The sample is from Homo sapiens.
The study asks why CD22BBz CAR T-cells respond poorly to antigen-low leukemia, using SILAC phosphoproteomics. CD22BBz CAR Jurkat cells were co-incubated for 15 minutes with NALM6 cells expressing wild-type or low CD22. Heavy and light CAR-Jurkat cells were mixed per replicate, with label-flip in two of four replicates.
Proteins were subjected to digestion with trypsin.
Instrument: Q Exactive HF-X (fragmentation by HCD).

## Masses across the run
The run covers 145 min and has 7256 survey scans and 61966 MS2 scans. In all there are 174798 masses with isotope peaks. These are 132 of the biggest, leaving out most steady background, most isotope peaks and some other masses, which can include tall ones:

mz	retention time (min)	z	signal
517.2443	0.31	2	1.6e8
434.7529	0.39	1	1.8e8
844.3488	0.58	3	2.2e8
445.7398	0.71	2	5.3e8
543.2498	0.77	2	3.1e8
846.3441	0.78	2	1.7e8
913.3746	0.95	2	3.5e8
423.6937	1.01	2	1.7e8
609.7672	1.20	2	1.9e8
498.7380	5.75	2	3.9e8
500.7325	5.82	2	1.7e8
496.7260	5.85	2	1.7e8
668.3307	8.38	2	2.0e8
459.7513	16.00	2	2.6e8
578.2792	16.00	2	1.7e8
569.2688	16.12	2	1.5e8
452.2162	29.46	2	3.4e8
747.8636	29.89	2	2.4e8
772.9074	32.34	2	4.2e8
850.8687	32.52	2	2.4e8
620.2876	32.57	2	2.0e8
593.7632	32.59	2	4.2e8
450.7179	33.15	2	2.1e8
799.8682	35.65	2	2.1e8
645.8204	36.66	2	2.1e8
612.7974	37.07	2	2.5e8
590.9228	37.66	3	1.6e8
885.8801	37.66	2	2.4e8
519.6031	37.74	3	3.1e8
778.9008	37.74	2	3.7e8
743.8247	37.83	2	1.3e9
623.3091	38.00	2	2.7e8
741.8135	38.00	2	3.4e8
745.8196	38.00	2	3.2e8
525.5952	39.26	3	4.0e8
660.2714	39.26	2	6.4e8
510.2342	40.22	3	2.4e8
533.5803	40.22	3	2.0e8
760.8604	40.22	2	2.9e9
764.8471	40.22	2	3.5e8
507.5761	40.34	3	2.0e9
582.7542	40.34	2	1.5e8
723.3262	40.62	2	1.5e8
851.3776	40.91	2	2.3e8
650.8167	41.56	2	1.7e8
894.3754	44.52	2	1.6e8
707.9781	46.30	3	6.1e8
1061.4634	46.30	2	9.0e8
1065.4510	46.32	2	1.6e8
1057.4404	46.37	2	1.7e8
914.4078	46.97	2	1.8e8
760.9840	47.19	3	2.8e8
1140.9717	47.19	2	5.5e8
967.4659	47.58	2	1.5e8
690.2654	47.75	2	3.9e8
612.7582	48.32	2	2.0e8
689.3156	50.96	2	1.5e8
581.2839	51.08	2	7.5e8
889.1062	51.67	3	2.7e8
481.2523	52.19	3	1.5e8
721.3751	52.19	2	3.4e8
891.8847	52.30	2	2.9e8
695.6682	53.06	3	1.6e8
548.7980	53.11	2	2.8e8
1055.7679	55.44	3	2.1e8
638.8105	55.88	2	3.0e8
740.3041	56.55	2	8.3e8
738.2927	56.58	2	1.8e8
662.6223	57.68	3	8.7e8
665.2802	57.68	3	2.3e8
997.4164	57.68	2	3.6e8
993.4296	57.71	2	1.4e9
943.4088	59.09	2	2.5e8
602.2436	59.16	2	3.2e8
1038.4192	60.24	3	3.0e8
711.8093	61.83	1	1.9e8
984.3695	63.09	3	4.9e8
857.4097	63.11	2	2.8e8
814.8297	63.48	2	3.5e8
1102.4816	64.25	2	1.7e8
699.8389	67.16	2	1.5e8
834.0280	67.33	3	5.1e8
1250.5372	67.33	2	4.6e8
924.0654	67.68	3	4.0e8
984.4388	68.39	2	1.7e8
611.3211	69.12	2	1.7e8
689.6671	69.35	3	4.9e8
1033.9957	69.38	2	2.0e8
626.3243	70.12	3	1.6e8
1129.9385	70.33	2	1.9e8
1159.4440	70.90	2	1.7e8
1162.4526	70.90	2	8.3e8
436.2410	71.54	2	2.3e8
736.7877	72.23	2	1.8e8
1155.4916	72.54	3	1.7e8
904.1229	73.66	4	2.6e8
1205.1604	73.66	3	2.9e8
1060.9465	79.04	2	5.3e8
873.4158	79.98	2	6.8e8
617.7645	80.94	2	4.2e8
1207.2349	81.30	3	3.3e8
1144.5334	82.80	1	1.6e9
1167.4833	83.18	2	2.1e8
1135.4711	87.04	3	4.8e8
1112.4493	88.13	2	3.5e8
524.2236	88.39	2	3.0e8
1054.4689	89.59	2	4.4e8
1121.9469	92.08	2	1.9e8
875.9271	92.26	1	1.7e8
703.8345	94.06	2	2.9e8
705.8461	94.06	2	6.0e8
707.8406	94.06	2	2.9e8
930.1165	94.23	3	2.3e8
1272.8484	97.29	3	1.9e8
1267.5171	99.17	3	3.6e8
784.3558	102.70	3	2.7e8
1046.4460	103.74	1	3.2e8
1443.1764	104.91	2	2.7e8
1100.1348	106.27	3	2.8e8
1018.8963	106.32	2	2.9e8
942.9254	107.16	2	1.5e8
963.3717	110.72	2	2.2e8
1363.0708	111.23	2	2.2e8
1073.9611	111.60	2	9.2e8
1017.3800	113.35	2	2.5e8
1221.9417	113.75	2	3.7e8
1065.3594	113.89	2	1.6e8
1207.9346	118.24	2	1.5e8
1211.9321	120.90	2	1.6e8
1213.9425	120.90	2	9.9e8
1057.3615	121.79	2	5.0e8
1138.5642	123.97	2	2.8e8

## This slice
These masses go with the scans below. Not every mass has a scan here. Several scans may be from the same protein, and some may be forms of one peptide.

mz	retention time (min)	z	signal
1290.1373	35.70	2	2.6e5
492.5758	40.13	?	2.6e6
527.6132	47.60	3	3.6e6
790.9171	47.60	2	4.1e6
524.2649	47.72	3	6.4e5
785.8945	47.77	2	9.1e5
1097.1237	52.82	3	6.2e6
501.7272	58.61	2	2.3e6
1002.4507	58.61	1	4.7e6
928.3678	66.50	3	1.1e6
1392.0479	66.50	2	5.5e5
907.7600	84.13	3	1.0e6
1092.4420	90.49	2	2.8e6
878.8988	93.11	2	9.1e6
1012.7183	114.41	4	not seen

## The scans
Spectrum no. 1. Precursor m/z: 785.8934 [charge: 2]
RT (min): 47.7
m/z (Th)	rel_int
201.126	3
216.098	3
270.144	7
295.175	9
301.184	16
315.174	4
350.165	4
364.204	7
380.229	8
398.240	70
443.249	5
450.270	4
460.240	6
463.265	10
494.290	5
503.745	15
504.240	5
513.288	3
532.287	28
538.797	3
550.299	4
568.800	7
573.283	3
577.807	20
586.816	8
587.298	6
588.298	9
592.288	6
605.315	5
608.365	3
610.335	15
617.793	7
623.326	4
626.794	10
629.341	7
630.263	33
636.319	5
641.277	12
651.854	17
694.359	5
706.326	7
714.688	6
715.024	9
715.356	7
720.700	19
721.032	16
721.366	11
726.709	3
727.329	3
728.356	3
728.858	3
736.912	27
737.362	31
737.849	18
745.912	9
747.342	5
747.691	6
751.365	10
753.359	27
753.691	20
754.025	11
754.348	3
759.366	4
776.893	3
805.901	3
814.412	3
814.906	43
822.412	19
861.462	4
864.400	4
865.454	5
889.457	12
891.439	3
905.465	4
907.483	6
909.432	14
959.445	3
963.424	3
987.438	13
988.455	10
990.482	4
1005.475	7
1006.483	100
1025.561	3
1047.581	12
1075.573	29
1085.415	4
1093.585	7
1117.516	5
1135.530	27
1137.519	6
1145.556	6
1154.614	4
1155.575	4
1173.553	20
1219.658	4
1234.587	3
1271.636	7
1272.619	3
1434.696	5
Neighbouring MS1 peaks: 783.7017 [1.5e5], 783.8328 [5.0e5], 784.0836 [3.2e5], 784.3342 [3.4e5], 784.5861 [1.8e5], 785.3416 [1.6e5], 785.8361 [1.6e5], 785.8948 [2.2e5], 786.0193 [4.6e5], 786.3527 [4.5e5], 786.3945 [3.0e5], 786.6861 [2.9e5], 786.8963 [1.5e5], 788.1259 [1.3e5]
Explained peaks: 301.184 is y3, 398.240 is y4, 608.365 is y6, 865.454 is y8, 1219.658 is y11, 610.335 is y11^2, 706.326 is b6, 963.424 is b8, 1173.553 is b10, 380.229 is y4-18, 494.290 is y5-17, 651.854 is y12-98^2, 1075.573 is b10-98, 586.816 is b11-98^2, 626.794 is b11-18^2, 1145.556 is a10, 736.912 is precursor-98^2, 776.893 is precursor-18^2
Possible sequences:
1. IGT[+79.9663]PTRPC[+57.0215]PLPPGK (highly likely, 90%)

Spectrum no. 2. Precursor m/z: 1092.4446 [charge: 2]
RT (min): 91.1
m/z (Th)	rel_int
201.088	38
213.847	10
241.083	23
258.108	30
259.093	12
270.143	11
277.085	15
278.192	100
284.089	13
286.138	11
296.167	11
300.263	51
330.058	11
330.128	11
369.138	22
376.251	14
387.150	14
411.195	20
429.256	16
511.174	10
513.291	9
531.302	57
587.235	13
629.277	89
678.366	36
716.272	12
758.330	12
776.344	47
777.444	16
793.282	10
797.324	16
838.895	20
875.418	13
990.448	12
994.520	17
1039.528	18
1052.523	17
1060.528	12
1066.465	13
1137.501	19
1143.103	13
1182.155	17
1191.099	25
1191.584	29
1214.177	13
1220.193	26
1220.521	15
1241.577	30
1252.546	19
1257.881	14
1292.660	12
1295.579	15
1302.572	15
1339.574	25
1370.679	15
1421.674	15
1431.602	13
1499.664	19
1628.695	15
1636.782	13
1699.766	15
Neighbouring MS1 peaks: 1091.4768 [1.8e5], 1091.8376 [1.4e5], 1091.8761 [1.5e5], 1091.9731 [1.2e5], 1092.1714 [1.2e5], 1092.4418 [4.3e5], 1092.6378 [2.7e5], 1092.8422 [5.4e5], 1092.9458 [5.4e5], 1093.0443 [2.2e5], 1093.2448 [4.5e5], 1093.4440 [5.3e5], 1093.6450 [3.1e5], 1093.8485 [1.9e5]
Explained peaks: 278.192 is y2, 629.277 is y5, 776.344 is y6, 875.418 is y7, 990.448 is y8, 1137.501 is y9, 1252.546 is y10, 1339.574 is y11, 201.088 is b2, 258.108 is b3, 387.150 is b4, 587.235 is b6, 716.272 is b7, 531.302 is y5-98, 678.366 is y6-98, 758.330 is y6-18, 777.444 is y7-98, 1039.528 is y9-98, 1241.577 is y11-98, 1499.664 is y13-98, 1628.695 is y14-98, 1699.766 is y15-98, 369.138 is b4-18, 241.083 is int EE-18, 259.093 is int EE, 330.128 is int EAE
Possible sequences:
1. AEGEAEEESDFDVFPSS[+79.9663]PR[+6.0201] (highly likely, 95%)

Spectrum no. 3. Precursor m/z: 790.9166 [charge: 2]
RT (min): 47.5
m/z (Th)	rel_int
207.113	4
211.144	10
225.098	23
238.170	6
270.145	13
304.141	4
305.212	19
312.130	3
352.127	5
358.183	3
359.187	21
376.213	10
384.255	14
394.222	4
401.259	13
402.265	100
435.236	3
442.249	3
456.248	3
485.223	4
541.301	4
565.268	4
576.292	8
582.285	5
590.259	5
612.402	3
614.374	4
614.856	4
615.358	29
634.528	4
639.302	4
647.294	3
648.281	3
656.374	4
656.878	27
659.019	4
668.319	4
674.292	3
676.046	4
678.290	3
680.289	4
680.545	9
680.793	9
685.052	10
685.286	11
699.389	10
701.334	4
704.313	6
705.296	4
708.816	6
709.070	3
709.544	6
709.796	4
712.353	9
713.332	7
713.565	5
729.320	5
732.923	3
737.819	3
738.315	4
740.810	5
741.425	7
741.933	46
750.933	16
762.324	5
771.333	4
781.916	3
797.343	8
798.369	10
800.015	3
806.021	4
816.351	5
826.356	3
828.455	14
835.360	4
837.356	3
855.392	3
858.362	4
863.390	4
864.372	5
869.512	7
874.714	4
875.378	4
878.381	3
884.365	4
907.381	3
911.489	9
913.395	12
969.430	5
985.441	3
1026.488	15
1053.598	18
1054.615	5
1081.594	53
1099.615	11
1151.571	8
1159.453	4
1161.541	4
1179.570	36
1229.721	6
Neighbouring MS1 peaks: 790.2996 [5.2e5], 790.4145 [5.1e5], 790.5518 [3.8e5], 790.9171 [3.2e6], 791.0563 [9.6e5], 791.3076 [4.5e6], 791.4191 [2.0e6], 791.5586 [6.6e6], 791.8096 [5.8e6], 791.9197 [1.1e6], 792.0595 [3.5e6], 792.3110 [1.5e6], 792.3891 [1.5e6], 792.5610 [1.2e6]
Explained peaks: 305.212 is y3, 402.265 is y4, 612.402 is y6, 615.358 is y11^2, 352.127 is b3, 712.353 is b6, 969.430 is b8, 485.223 is b8^2, 1179.570 is b10, 384.255 is y4-18, 656.878 is y12-98^2, 614.374 is b6-98, 1081.594 is b10-98, 541.301 is b10-98^2, 1151.571 is a10, 741.933 is precursor-98^2, 781.916 is precursor-18^2, 211.144 is int PL
Possible sequences:
1. IGT[+79.9663]PTR[+6.0201]PC[+57.0215]PLPPGK[+4.0251] (more likely than not, 65%)

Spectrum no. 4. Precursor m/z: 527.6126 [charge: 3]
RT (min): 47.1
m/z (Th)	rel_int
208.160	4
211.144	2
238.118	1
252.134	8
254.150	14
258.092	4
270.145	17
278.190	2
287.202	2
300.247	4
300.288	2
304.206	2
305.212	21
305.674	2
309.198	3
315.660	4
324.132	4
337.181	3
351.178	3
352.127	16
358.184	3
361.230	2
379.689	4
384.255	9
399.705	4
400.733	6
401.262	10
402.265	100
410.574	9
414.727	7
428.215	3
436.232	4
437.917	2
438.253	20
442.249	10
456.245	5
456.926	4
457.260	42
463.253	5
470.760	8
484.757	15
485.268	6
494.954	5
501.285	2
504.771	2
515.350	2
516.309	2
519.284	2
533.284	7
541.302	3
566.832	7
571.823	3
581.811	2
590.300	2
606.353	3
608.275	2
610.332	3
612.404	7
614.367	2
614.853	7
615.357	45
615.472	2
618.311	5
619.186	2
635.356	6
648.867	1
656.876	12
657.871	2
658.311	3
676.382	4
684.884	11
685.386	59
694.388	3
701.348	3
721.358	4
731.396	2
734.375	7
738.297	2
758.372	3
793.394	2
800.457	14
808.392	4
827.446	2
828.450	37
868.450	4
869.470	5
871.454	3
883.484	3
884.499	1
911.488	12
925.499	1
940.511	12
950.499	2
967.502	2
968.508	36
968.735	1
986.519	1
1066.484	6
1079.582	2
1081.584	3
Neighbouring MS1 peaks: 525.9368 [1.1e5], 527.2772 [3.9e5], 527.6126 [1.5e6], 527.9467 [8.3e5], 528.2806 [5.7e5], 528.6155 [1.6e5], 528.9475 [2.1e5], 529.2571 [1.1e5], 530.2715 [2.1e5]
Explained peaks: 208.160 is y2, 305.212 is y3, 402.265 is y4, 515.350 is y5, 612.404 is y6, 516.309 is y9^2, 566.832 is y10^2, 615.357 is y11^2, 410.574 is y11^3, 734.375 is y13^2, 352.127 is b3, 1066.484 is b9, 287.202 is y3-18, 384.255 is y4-18, 606.353 is y11-18^2, 656.876 is y12-98^2, 685.386 is y13-98^2, 254.150 is b3-98, 614.367 is b6-98, 871.454 is b8-98, 436.232 is b8-98^2, 968.508 is b9-98, 484.757 is b9-98^2, 1081.584 is b10-98, 541.302 is b10-98^2, 324.132 is a3, 494.954 is precursor-98^3, 211.144 is int PL, 252.134 is int PPG, 258.092 is int PC[+57.0215], 361.230 is int PTR[+6.0201], 618.311 is int PTR[+6.0201]PC[+57.0215]
Possible sequences:
1. IGT[+79.9663]PTR[+6.0201]PC[+57.0215]PLPPGK[+4.0251] (almost certain, 99%)

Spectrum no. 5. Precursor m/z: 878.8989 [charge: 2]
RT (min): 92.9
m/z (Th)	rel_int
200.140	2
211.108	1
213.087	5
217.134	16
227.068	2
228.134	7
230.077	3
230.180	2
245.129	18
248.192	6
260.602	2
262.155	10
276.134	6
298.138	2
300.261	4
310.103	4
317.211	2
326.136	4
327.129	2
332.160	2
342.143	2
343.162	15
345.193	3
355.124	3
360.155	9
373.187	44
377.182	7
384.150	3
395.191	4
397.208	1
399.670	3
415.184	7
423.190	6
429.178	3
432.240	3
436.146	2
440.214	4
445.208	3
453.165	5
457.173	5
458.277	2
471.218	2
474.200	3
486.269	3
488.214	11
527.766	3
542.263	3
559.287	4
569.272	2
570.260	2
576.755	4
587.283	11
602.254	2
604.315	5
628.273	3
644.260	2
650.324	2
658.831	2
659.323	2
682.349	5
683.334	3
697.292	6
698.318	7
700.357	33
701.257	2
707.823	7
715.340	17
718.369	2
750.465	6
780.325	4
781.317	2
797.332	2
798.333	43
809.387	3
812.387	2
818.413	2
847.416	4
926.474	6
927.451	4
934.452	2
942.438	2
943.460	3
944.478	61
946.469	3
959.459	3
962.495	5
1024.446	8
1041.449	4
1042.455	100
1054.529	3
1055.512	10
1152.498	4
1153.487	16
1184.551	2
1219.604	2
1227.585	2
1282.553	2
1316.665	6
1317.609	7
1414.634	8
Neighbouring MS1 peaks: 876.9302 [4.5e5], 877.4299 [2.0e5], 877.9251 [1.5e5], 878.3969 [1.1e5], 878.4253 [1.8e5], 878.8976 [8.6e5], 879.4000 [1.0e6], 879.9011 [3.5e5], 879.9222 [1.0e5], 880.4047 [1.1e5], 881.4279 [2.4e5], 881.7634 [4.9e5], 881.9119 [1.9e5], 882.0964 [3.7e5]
Explained peaks: 248.192 is y2, 415.184 is y3, 644.260 is y5, 798.333 is y7, 399.670 is y7^2, 1042.455 is y9, 1414.634 is y12, 707.823 is y12^2, 228.134 is b2, 343.162 is b3, 440.214 is b4, 587.283 is b5, 715.340 is b6, 812.387 is b7, 959.459 is b8, 1227.585 is b11, 230.180 is y2-18, 317.211 is y3-98, 432.240 is y4-98, 700.357 is y7-98, 780.325 is y7-18, 847.416 is y8-98, 944.478 is y9-98, 1024.446 is y9-18, 1152.498 is y10-18, 1153.487 is y10-17, 576.755 is y10-18^2, 1219.604 is y11-98, 1316.665 is y12-98, 658.831 is y12-98^2, 211.108 is b2-17, 326.136 is b3-17, 423.190 is b4-17, 569.272 is b5-18, 570.260 is b5-17, 698.318 is b6-17, 942.438 is b8-17, 200.140 is a2, 559.287 is a5, 213.087 is int DP, 217.134 is int PF-28, 230.077 is int ND, 245.129 is int PF, 276.134 is int FQ, 327.129 is int NDP, 360.155 is int DPF, 373.187 is int PFQ, 384.150 is int PGND, 474.200 is int NDPF, 488.214 is int DPFQ, 628.273 is int PFPGND
Possible sequences:
1. LNDPFQPFPGNDS[+79.9663]PK[+4.0251] (almost certain, 99%)

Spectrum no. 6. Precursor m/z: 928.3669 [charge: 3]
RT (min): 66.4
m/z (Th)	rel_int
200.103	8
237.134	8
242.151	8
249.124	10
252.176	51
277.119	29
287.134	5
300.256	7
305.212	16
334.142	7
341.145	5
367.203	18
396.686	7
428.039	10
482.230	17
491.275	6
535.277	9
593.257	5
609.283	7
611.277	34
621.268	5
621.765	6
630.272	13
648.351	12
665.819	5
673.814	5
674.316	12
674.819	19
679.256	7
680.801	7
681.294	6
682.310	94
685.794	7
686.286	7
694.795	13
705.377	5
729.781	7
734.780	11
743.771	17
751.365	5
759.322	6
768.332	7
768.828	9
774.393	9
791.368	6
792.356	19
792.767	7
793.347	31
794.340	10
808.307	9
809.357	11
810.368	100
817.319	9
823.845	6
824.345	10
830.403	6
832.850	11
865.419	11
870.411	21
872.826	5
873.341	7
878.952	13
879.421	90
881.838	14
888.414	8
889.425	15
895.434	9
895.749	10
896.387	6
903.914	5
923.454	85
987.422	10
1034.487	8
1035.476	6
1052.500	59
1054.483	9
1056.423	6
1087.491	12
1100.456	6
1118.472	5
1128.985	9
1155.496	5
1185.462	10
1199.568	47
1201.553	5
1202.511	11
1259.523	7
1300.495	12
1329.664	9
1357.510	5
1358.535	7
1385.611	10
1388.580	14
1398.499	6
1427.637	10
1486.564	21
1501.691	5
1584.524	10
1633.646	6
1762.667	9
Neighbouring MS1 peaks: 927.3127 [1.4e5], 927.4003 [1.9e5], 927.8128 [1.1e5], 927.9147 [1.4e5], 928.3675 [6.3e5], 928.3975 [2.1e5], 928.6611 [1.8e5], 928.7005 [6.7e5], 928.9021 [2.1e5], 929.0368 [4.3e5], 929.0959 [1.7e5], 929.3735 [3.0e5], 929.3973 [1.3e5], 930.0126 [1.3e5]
Explained peaks: 252.176 is y2, 367.203 is y3, 482.230 is y4, 611.277 is y5, 682.310 is y6, 810.368 is y7, 923.454 is y8, 1052.500 is y9, 1199.568 is y10, 1385.611 is y12, 200.103 is b3, 287.134 is b4, 648.351 is b7, 705.377 is b8, 1584.524 is b15, 792.767 is b15^2, 593.257 is y5-18, 792.356 is y7-18, 793.347 is y7-17, 396.686 is y7-18^2, 1034.487 is y9-18, 1035.476 is y9-17, 1100.456 is y19-98^2, 774.393 is b9-98, 889.425 is b10-98, 1056.423 is b11-98, 1185.462 is b12-98, 1300.495 is b13-98, 1357.510 is b14-98, 679.256 is b14-98^2, 1486.564 is b15-98, 743.771 is b15-98^2, 817.319 is b16-98^2, 1762.667 is b17-98, 881.838 is b17-98^2, 242.151 is int IQ, 249.124 is int EF-28, 277.119 is int EF, 334.142 is int GEF
Possible sequences:
1. GAASQAR[+6.0201]GS[+79.9663]DS[+79.9663]EDGEFEIQAEDDAR[+6.0201] (almost certain, 98%)

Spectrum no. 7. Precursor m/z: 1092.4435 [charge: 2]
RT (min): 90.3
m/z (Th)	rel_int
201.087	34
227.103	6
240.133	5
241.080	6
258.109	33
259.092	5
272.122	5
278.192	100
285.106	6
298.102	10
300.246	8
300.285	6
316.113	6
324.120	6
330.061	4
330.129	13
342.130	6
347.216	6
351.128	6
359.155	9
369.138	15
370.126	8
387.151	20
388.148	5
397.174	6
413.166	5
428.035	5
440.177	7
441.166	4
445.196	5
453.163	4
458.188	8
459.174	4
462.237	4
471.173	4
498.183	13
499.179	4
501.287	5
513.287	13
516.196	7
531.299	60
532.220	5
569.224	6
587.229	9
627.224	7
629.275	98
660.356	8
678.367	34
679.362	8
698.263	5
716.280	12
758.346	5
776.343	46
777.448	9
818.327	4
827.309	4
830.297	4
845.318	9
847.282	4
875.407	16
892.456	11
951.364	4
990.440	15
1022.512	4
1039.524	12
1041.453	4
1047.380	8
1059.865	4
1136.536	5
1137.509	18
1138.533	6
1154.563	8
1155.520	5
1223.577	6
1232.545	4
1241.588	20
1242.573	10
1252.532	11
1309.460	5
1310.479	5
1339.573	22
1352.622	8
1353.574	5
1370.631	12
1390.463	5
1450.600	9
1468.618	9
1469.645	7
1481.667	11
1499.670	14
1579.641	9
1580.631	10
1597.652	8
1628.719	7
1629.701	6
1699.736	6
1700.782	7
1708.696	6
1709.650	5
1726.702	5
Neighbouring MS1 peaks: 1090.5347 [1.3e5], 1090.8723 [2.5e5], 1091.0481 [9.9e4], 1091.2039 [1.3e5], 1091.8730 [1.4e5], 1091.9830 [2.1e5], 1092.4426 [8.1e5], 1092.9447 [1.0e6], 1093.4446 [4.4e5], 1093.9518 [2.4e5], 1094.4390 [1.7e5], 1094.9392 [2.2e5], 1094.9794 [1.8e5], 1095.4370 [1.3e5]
Same precursor as scan 2. The peaks in common include that scan's y2, y5, y6, y7, y8, y9, y10 and y11.
Explained peaks: 278.192 is y2, 445.196 is y3, 532.220 is y4, 629.275 is y5, 776.343 is y6, 875.407 is y7, 990.440 is y8, 1137.509 is y9, 1252.532 is y10, 1339.573 is y11, 1468.618 is y12, 1597.652 is y13, 1726.702 is y14, 201.087 is b2, 258.109 is b3, 387.151 is b4, 458.188 is b5, 587.229 is b6, 716.280 is b7, 845.318 is b8, 1047.380 is b10, 1309.460 is b12, 347.216 is y3-98, 531.299 is y5-98, 678.367 is y6-98, 758.346 is y6-18, 777.448 is y7-98, 892.456 is y8-98, 1039.524 is y9-98, 1154.563 is y10-98, 1241.588 is y11-98, 1370.631 is y12-98, 1450.600 is y12-18, 1499.670 is y13-98, 1579.641 is y13-18, 1580.631 is y13-17, 1628.719 is y14-98, 1708.696 is y14-18, 1709.650 is y14-17, 1699.736 is y15-98, 369.138 is b4-18, 440.177 is b5-18, 569.224 is b6-18, 698.263 is b7-18, 827.309 is b8-18, 359.155 is a4, 241.080 is int EE-18, 259.092 is int EE, 298.102 is int EGE-18, 316.113 is int EGE, 330.129 is int EAE, 459.174 is int EAEE
Possible sequences:
1. AEGEAEEESDFDVFPSS[+79.9663]PR[+6.0201] (almost certain, 98%)

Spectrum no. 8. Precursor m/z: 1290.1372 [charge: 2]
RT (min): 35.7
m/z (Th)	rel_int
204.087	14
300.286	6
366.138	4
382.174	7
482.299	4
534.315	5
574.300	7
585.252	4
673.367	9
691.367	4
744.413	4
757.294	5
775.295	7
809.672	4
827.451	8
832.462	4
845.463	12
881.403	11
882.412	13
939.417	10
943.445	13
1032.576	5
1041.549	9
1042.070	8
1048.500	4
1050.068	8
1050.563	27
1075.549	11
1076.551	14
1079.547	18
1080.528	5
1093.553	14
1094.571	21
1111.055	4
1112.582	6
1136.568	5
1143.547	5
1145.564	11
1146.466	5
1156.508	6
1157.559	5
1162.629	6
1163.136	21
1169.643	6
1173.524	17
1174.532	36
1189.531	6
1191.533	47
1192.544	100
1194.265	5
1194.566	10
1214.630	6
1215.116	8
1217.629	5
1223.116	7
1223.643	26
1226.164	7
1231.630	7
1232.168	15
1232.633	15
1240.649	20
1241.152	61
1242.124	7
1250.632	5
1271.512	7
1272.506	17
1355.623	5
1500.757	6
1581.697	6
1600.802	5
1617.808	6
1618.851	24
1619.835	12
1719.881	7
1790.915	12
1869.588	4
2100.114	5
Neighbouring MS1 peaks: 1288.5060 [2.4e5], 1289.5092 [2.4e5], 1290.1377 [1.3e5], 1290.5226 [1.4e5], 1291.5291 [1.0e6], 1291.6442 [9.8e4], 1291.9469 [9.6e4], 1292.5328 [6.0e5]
Explained peaks: 1032.576 is y8, 1169.643 is y9, 1618.851 is y13, 1719.881 is y14, 1790.915 is y15, 2100.114 is y18, 1050.563 is y18^2, 1163.136 is y20^2, 1600.802 is y13-18, 1041.549 is y18-18^2, 1042.070 is y18-17^2, 382.174 is b4-98, 691.367 is b7-98, 943.445 is b9-18, 1241.152 is precursor-98^2, 482.299 is int PLVAT
Possible sequences:
1. S[+79.9663]SPQPLVATPSQHHQQQQQQIK[+4.0251] (more likely than not, 70%)
2. SS[+79.9663]PQPLVATPSQHHQQQQQQIK[+4.0251] (less likely, 15%)

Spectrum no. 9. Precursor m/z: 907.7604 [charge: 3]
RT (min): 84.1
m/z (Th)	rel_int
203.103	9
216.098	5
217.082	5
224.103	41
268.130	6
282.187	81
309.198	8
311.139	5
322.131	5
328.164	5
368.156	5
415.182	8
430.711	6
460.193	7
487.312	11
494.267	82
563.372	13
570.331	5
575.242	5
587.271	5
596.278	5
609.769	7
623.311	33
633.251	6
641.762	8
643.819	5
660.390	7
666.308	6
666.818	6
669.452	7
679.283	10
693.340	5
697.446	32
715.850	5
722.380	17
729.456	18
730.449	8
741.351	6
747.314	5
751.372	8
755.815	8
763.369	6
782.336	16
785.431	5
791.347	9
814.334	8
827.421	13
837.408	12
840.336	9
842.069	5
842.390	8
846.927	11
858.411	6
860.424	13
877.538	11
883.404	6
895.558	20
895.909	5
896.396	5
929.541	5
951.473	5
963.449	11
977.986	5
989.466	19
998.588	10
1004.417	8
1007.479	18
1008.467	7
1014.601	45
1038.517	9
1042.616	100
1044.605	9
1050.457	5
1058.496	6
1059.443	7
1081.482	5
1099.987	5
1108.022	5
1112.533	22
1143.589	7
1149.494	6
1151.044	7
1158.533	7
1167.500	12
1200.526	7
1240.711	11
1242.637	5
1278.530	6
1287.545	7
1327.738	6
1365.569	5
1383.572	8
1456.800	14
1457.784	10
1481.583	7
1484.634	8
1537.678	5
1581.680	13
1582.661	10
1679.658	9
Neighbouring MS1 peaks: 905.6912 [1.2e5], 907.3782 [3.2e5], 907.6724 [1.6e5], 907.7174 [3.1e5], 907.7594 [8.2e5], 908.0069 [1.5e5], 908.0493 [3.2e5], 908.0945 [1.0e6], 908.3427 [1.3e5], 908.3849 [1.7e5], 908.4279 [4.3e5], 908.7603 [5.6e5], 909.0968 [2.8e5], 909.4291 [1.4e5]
Explained peaks: 282.187 is y2, 494.267 is y4, 623.311 is y5, 722.380 is y6, 837.408 is y7, 1004.417 is y8, 633.251 is y10^2, 1481.583 is y12, 1679.658 is y14, 840.336 is y14^2, 487.312 is b5, 697.446 is b7, 895.558 is b9, 1042.616 is b10, 570.331 is b11^2, 1240.711 is b12, 1327.738 is b13, 1456.800 is b14, 1007.479 is y9-98, 1167.500 is y10-98, 1383.572 is y12-98, 1484.634 is y13-98, 1581.680 is y14-98, 791.347 is y14-98^2, 877.538 is b9-18, 951.473 is b18-98^2, 669.452 is a7, 217.082 is int SE, 415.182 is int PTSE
Possible sequences:
1. LGPGR[+6.0201]PLPTFPTSEC[+57.0215]TS[+79.9663]DVEPDTR[+6.0201] (highly likely, 85%)
2. LGPGR[+6.0201]PLPTFPTSEC[+57.0215]T[+79.9663]SDVEPDTR[+6.0201] (less likely, 15%)

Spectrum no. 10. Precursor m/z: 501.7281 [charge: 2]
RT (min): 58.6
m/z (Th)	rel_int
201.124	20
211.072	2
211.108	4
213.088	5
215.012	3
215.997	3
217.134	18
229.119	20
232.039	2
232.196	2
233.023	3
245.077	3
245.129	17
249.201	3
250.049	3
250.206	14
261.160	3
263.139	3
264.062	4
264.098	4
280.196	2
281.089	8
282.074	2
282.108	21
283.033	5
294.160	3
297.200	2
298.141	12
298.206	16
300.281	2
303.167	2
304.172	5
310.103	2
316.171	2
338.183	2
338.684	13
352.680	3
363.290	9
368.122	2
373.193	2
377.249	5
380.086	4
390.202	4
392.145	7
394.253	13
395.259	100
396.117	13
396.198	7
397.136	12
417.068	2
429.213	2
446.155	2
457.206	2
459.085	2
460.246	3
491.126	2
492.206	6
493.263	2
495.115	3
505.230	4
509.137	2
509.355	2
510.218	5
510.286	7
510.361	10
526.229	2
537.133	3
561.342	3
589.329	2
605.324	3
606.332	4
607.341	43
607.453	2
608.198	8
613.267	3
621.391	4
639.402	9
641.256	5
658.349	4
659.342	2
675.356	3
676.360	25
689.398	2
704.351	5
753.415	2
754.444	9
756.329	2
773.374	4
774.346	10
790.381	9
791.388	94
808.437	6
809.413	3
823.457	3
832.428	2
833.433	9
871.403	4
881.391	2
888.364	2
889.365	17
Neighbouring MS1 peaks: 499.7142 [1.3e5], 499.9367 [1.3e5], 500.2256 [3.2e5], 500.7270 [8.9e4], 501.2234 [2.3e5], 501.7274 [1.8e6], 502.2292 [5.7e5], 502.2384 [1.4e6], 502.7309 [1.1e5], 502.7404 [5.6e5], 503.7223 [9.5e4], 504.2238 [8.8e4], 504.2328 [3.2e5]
Explained peaks: 298.206 is y2, 395.259 is y3, 510.286 is y4, 607.341 is y5, 304.172 is y5^2, 889.365 is y7, 229.119 is b2, 396.117 is b3, 608.198 is b5, 280.196 is y2-18, 377.249 is y3-18, 493.263 is y4-17, 589.329 is y5-18, 676.360 is y6-98, 756.329 is y6-18, 338.684 is y6-98^2, 791.388 is y7-98, 396.198 is y7-98^2, 211.108 is b2-18, 298.141 is b3-98, 510.218 is b5-98, 201.124 is a2, 368.122 is a3, 213.088 is int PD, 217.134 is int PF-28, 245.129 is int PF, 283.033 is int DS[+79.9663], 380.086 is int DS[+79.9663]P, 457.206 is int PDPF, 495.115 is int DS[+79.9663]PD
Possible sequences:
1. LDS[+79.9663]PDPFK[+4.0251] (almost certain, 99%)

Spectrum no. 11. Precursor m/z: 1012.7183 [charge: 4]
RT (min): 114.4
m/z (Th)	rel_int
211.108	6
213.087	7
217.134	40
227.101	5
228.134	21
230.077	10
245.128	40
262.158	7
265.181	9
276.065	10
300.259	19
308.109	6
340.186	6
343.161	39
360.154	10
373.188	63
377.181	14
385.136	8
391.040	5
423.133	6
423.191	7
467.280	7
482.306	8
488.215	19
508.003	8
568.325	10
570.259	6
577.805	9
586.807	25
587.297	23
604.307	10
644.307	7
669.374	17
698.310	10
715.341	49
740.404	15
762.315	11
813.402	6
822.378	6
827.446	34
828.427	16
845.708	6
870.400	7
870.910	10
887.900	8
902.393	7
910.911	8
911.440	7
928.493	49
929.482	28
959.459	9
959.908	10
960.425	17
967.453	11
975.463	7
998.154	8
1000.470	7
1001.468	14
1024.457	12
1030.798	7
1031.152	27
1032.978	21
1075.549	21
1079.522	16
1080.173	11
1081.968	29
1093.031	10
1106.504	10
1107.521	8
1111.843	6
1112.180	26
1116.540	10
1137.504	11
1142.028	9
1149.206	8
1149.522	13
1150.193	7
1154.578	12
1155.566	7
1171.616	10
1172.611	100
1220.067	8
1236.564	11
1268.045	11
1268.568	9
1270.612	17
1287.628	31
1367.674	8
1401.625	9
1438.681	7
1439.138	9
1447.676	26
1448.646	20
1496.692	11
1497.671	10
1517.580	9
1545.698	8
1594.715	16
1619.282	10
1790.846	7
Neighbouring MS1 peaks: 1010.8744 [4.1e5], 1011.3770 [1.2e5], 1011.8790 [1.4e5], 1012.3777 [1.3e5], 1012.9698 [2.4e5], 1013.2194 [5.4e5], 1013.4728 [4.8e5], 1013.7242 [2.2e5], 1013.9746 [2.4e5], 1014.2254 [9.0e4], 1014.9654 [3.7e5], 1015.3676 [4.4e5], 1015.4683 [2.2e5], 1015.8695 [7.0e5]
Against scan 5, the neutral mass is about 2291.06 Da heavier. The peaks in common include that scan's b2, b3, b6 and b8.
Explained peaks: 265.181 is y2, 467.280 is y4, 568.325 is y5, 669.374 is y6, 740.404 is y7, 827.446 is y8, 928.493 is y9, 1075.549 is y10, 1172.611 is y11, 586.807 is y11^2, 1287.628 is y12, 1447.676 is y13, 1594.715 is y14, 967.453 is y17^2, 1155.566 is y20^2, 1496.692 is y26^2, 1079.522 is y28^3, 1111.843 is y29^3, 228.134 is b2, 343.161 is b3, 715.341 is b6, 959.459 is b8, 1000.470 is b17^2, 1106.504 is b19^2, 1154.578 is y11-18, 577.805 is y11-18^2, 1270.612 is y12-17, 211.108 is b2-17, 423.191 is b4-17, 570.259 is b5-17, 698.310 is b6-17, 213.087 is int DP, 217.134 is int PF-28, 227.101 is int PE, 230.077 is int ND, 245.128 is int PF, 276.065 is int C[+57.0215]D, 308.109 is int FC[+57.0215], 340.186 is int PEI, 360.154 is int DPF, 373.188 is int PFQ, 423.133 is int FC[+57.0215]D, 488.215 is int DPFQ, 762.315 is int PEIFC[+57.0215]D
Possible sequences:
1. LNDPFQPFPGNDS[+79.9663]PK[+4.0251]EK[+4.0251]DPEIFC[+57.0215]DPFTSATTTTNK[+4.0251] (highly likely, 90%)

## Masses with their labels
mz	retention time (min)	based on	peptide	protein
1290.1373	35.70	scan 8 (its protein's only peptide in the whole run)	S[+79.9663]SPQPLVATPSQHHQQQQQQIK[+4.0251] (site uncertain)	CXXC1 (rests on one peptide)
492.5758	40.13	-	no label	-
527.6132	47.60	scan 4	IGT[+79.9663]PTR[+6.0201]PC[+57.0215]PLPPGK[+4.0251]	EPS15
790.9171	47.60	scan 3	IGT[+79.9663]PTR[+6.0201]PC[+57.0215]PLPPGK[+4.0251] (uncertain)	EPS15, if the peptide is right
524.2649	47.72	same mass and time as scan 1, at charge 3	IGT[+79.9663]PTRPC[+57.0215]PLPPGK	EPS15
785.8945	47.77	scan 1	IGT[+79.9663]PTRPC[+57.0215]PLPPGK	EPS15
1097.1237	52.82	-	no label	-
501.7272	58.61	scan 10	LDS[+79.9663]PDPFK[+4.0251]	EPS15
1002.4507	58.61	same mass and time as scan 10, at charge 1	LDS[+79.9663]PDPFK[+4.0251]	EPS15
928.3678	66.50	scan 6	GAASQAR[+6.0201]GS[+79.9663]DS[+79.9663]EDGEFEIQAEDDAR[+6.0201]	DDX54
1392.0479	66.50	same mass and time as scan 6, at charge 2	GAASQAR[+6.0201]GS[+79.9663]DS[+79.9663]EDGEFEIQAEDDAR[+6.0201]	DDX54
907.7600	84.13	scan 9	LGPGR[+6.0201]PLPTFPTSEC[+57.0215]TS[+79.9663]DVEPDTR[+6.0201] (site uncertain)	DDX54
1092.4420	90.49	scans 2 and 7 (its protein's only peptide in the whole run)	AEGEAEEESDFDVFPSS[+79.9663]PR[+6.0201]	CDC37L1 (rests on one peptide)
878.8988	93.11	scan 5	LNDPFQPFPGNDS[+79.9663]PK[+4.0251]	EPS15
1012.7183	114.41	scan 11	LNDPFQPFPGNDS[+79.9663]PK[+4.0251]EK[+4.0251]DPEIFC[+57.0215]DPFTSATTTTNK[+4.0251]	EPS15

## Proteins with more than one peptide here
- Scans 1, 4, 5, 10 and 11: 4 peptides of Epidermal growth factor receptor substrate 15 (EPS15, P42566). These scans cover residues 775-788 and 794-836 of its 896 residues. Scan 3 may belong here too.
- Scans 6 and 9: 2 peptides of ATP-dependent RNA helicase DDX54 (DDX54, Q8TDD1). These scans cover residues 31-55 and 59-82 of its 881 residues.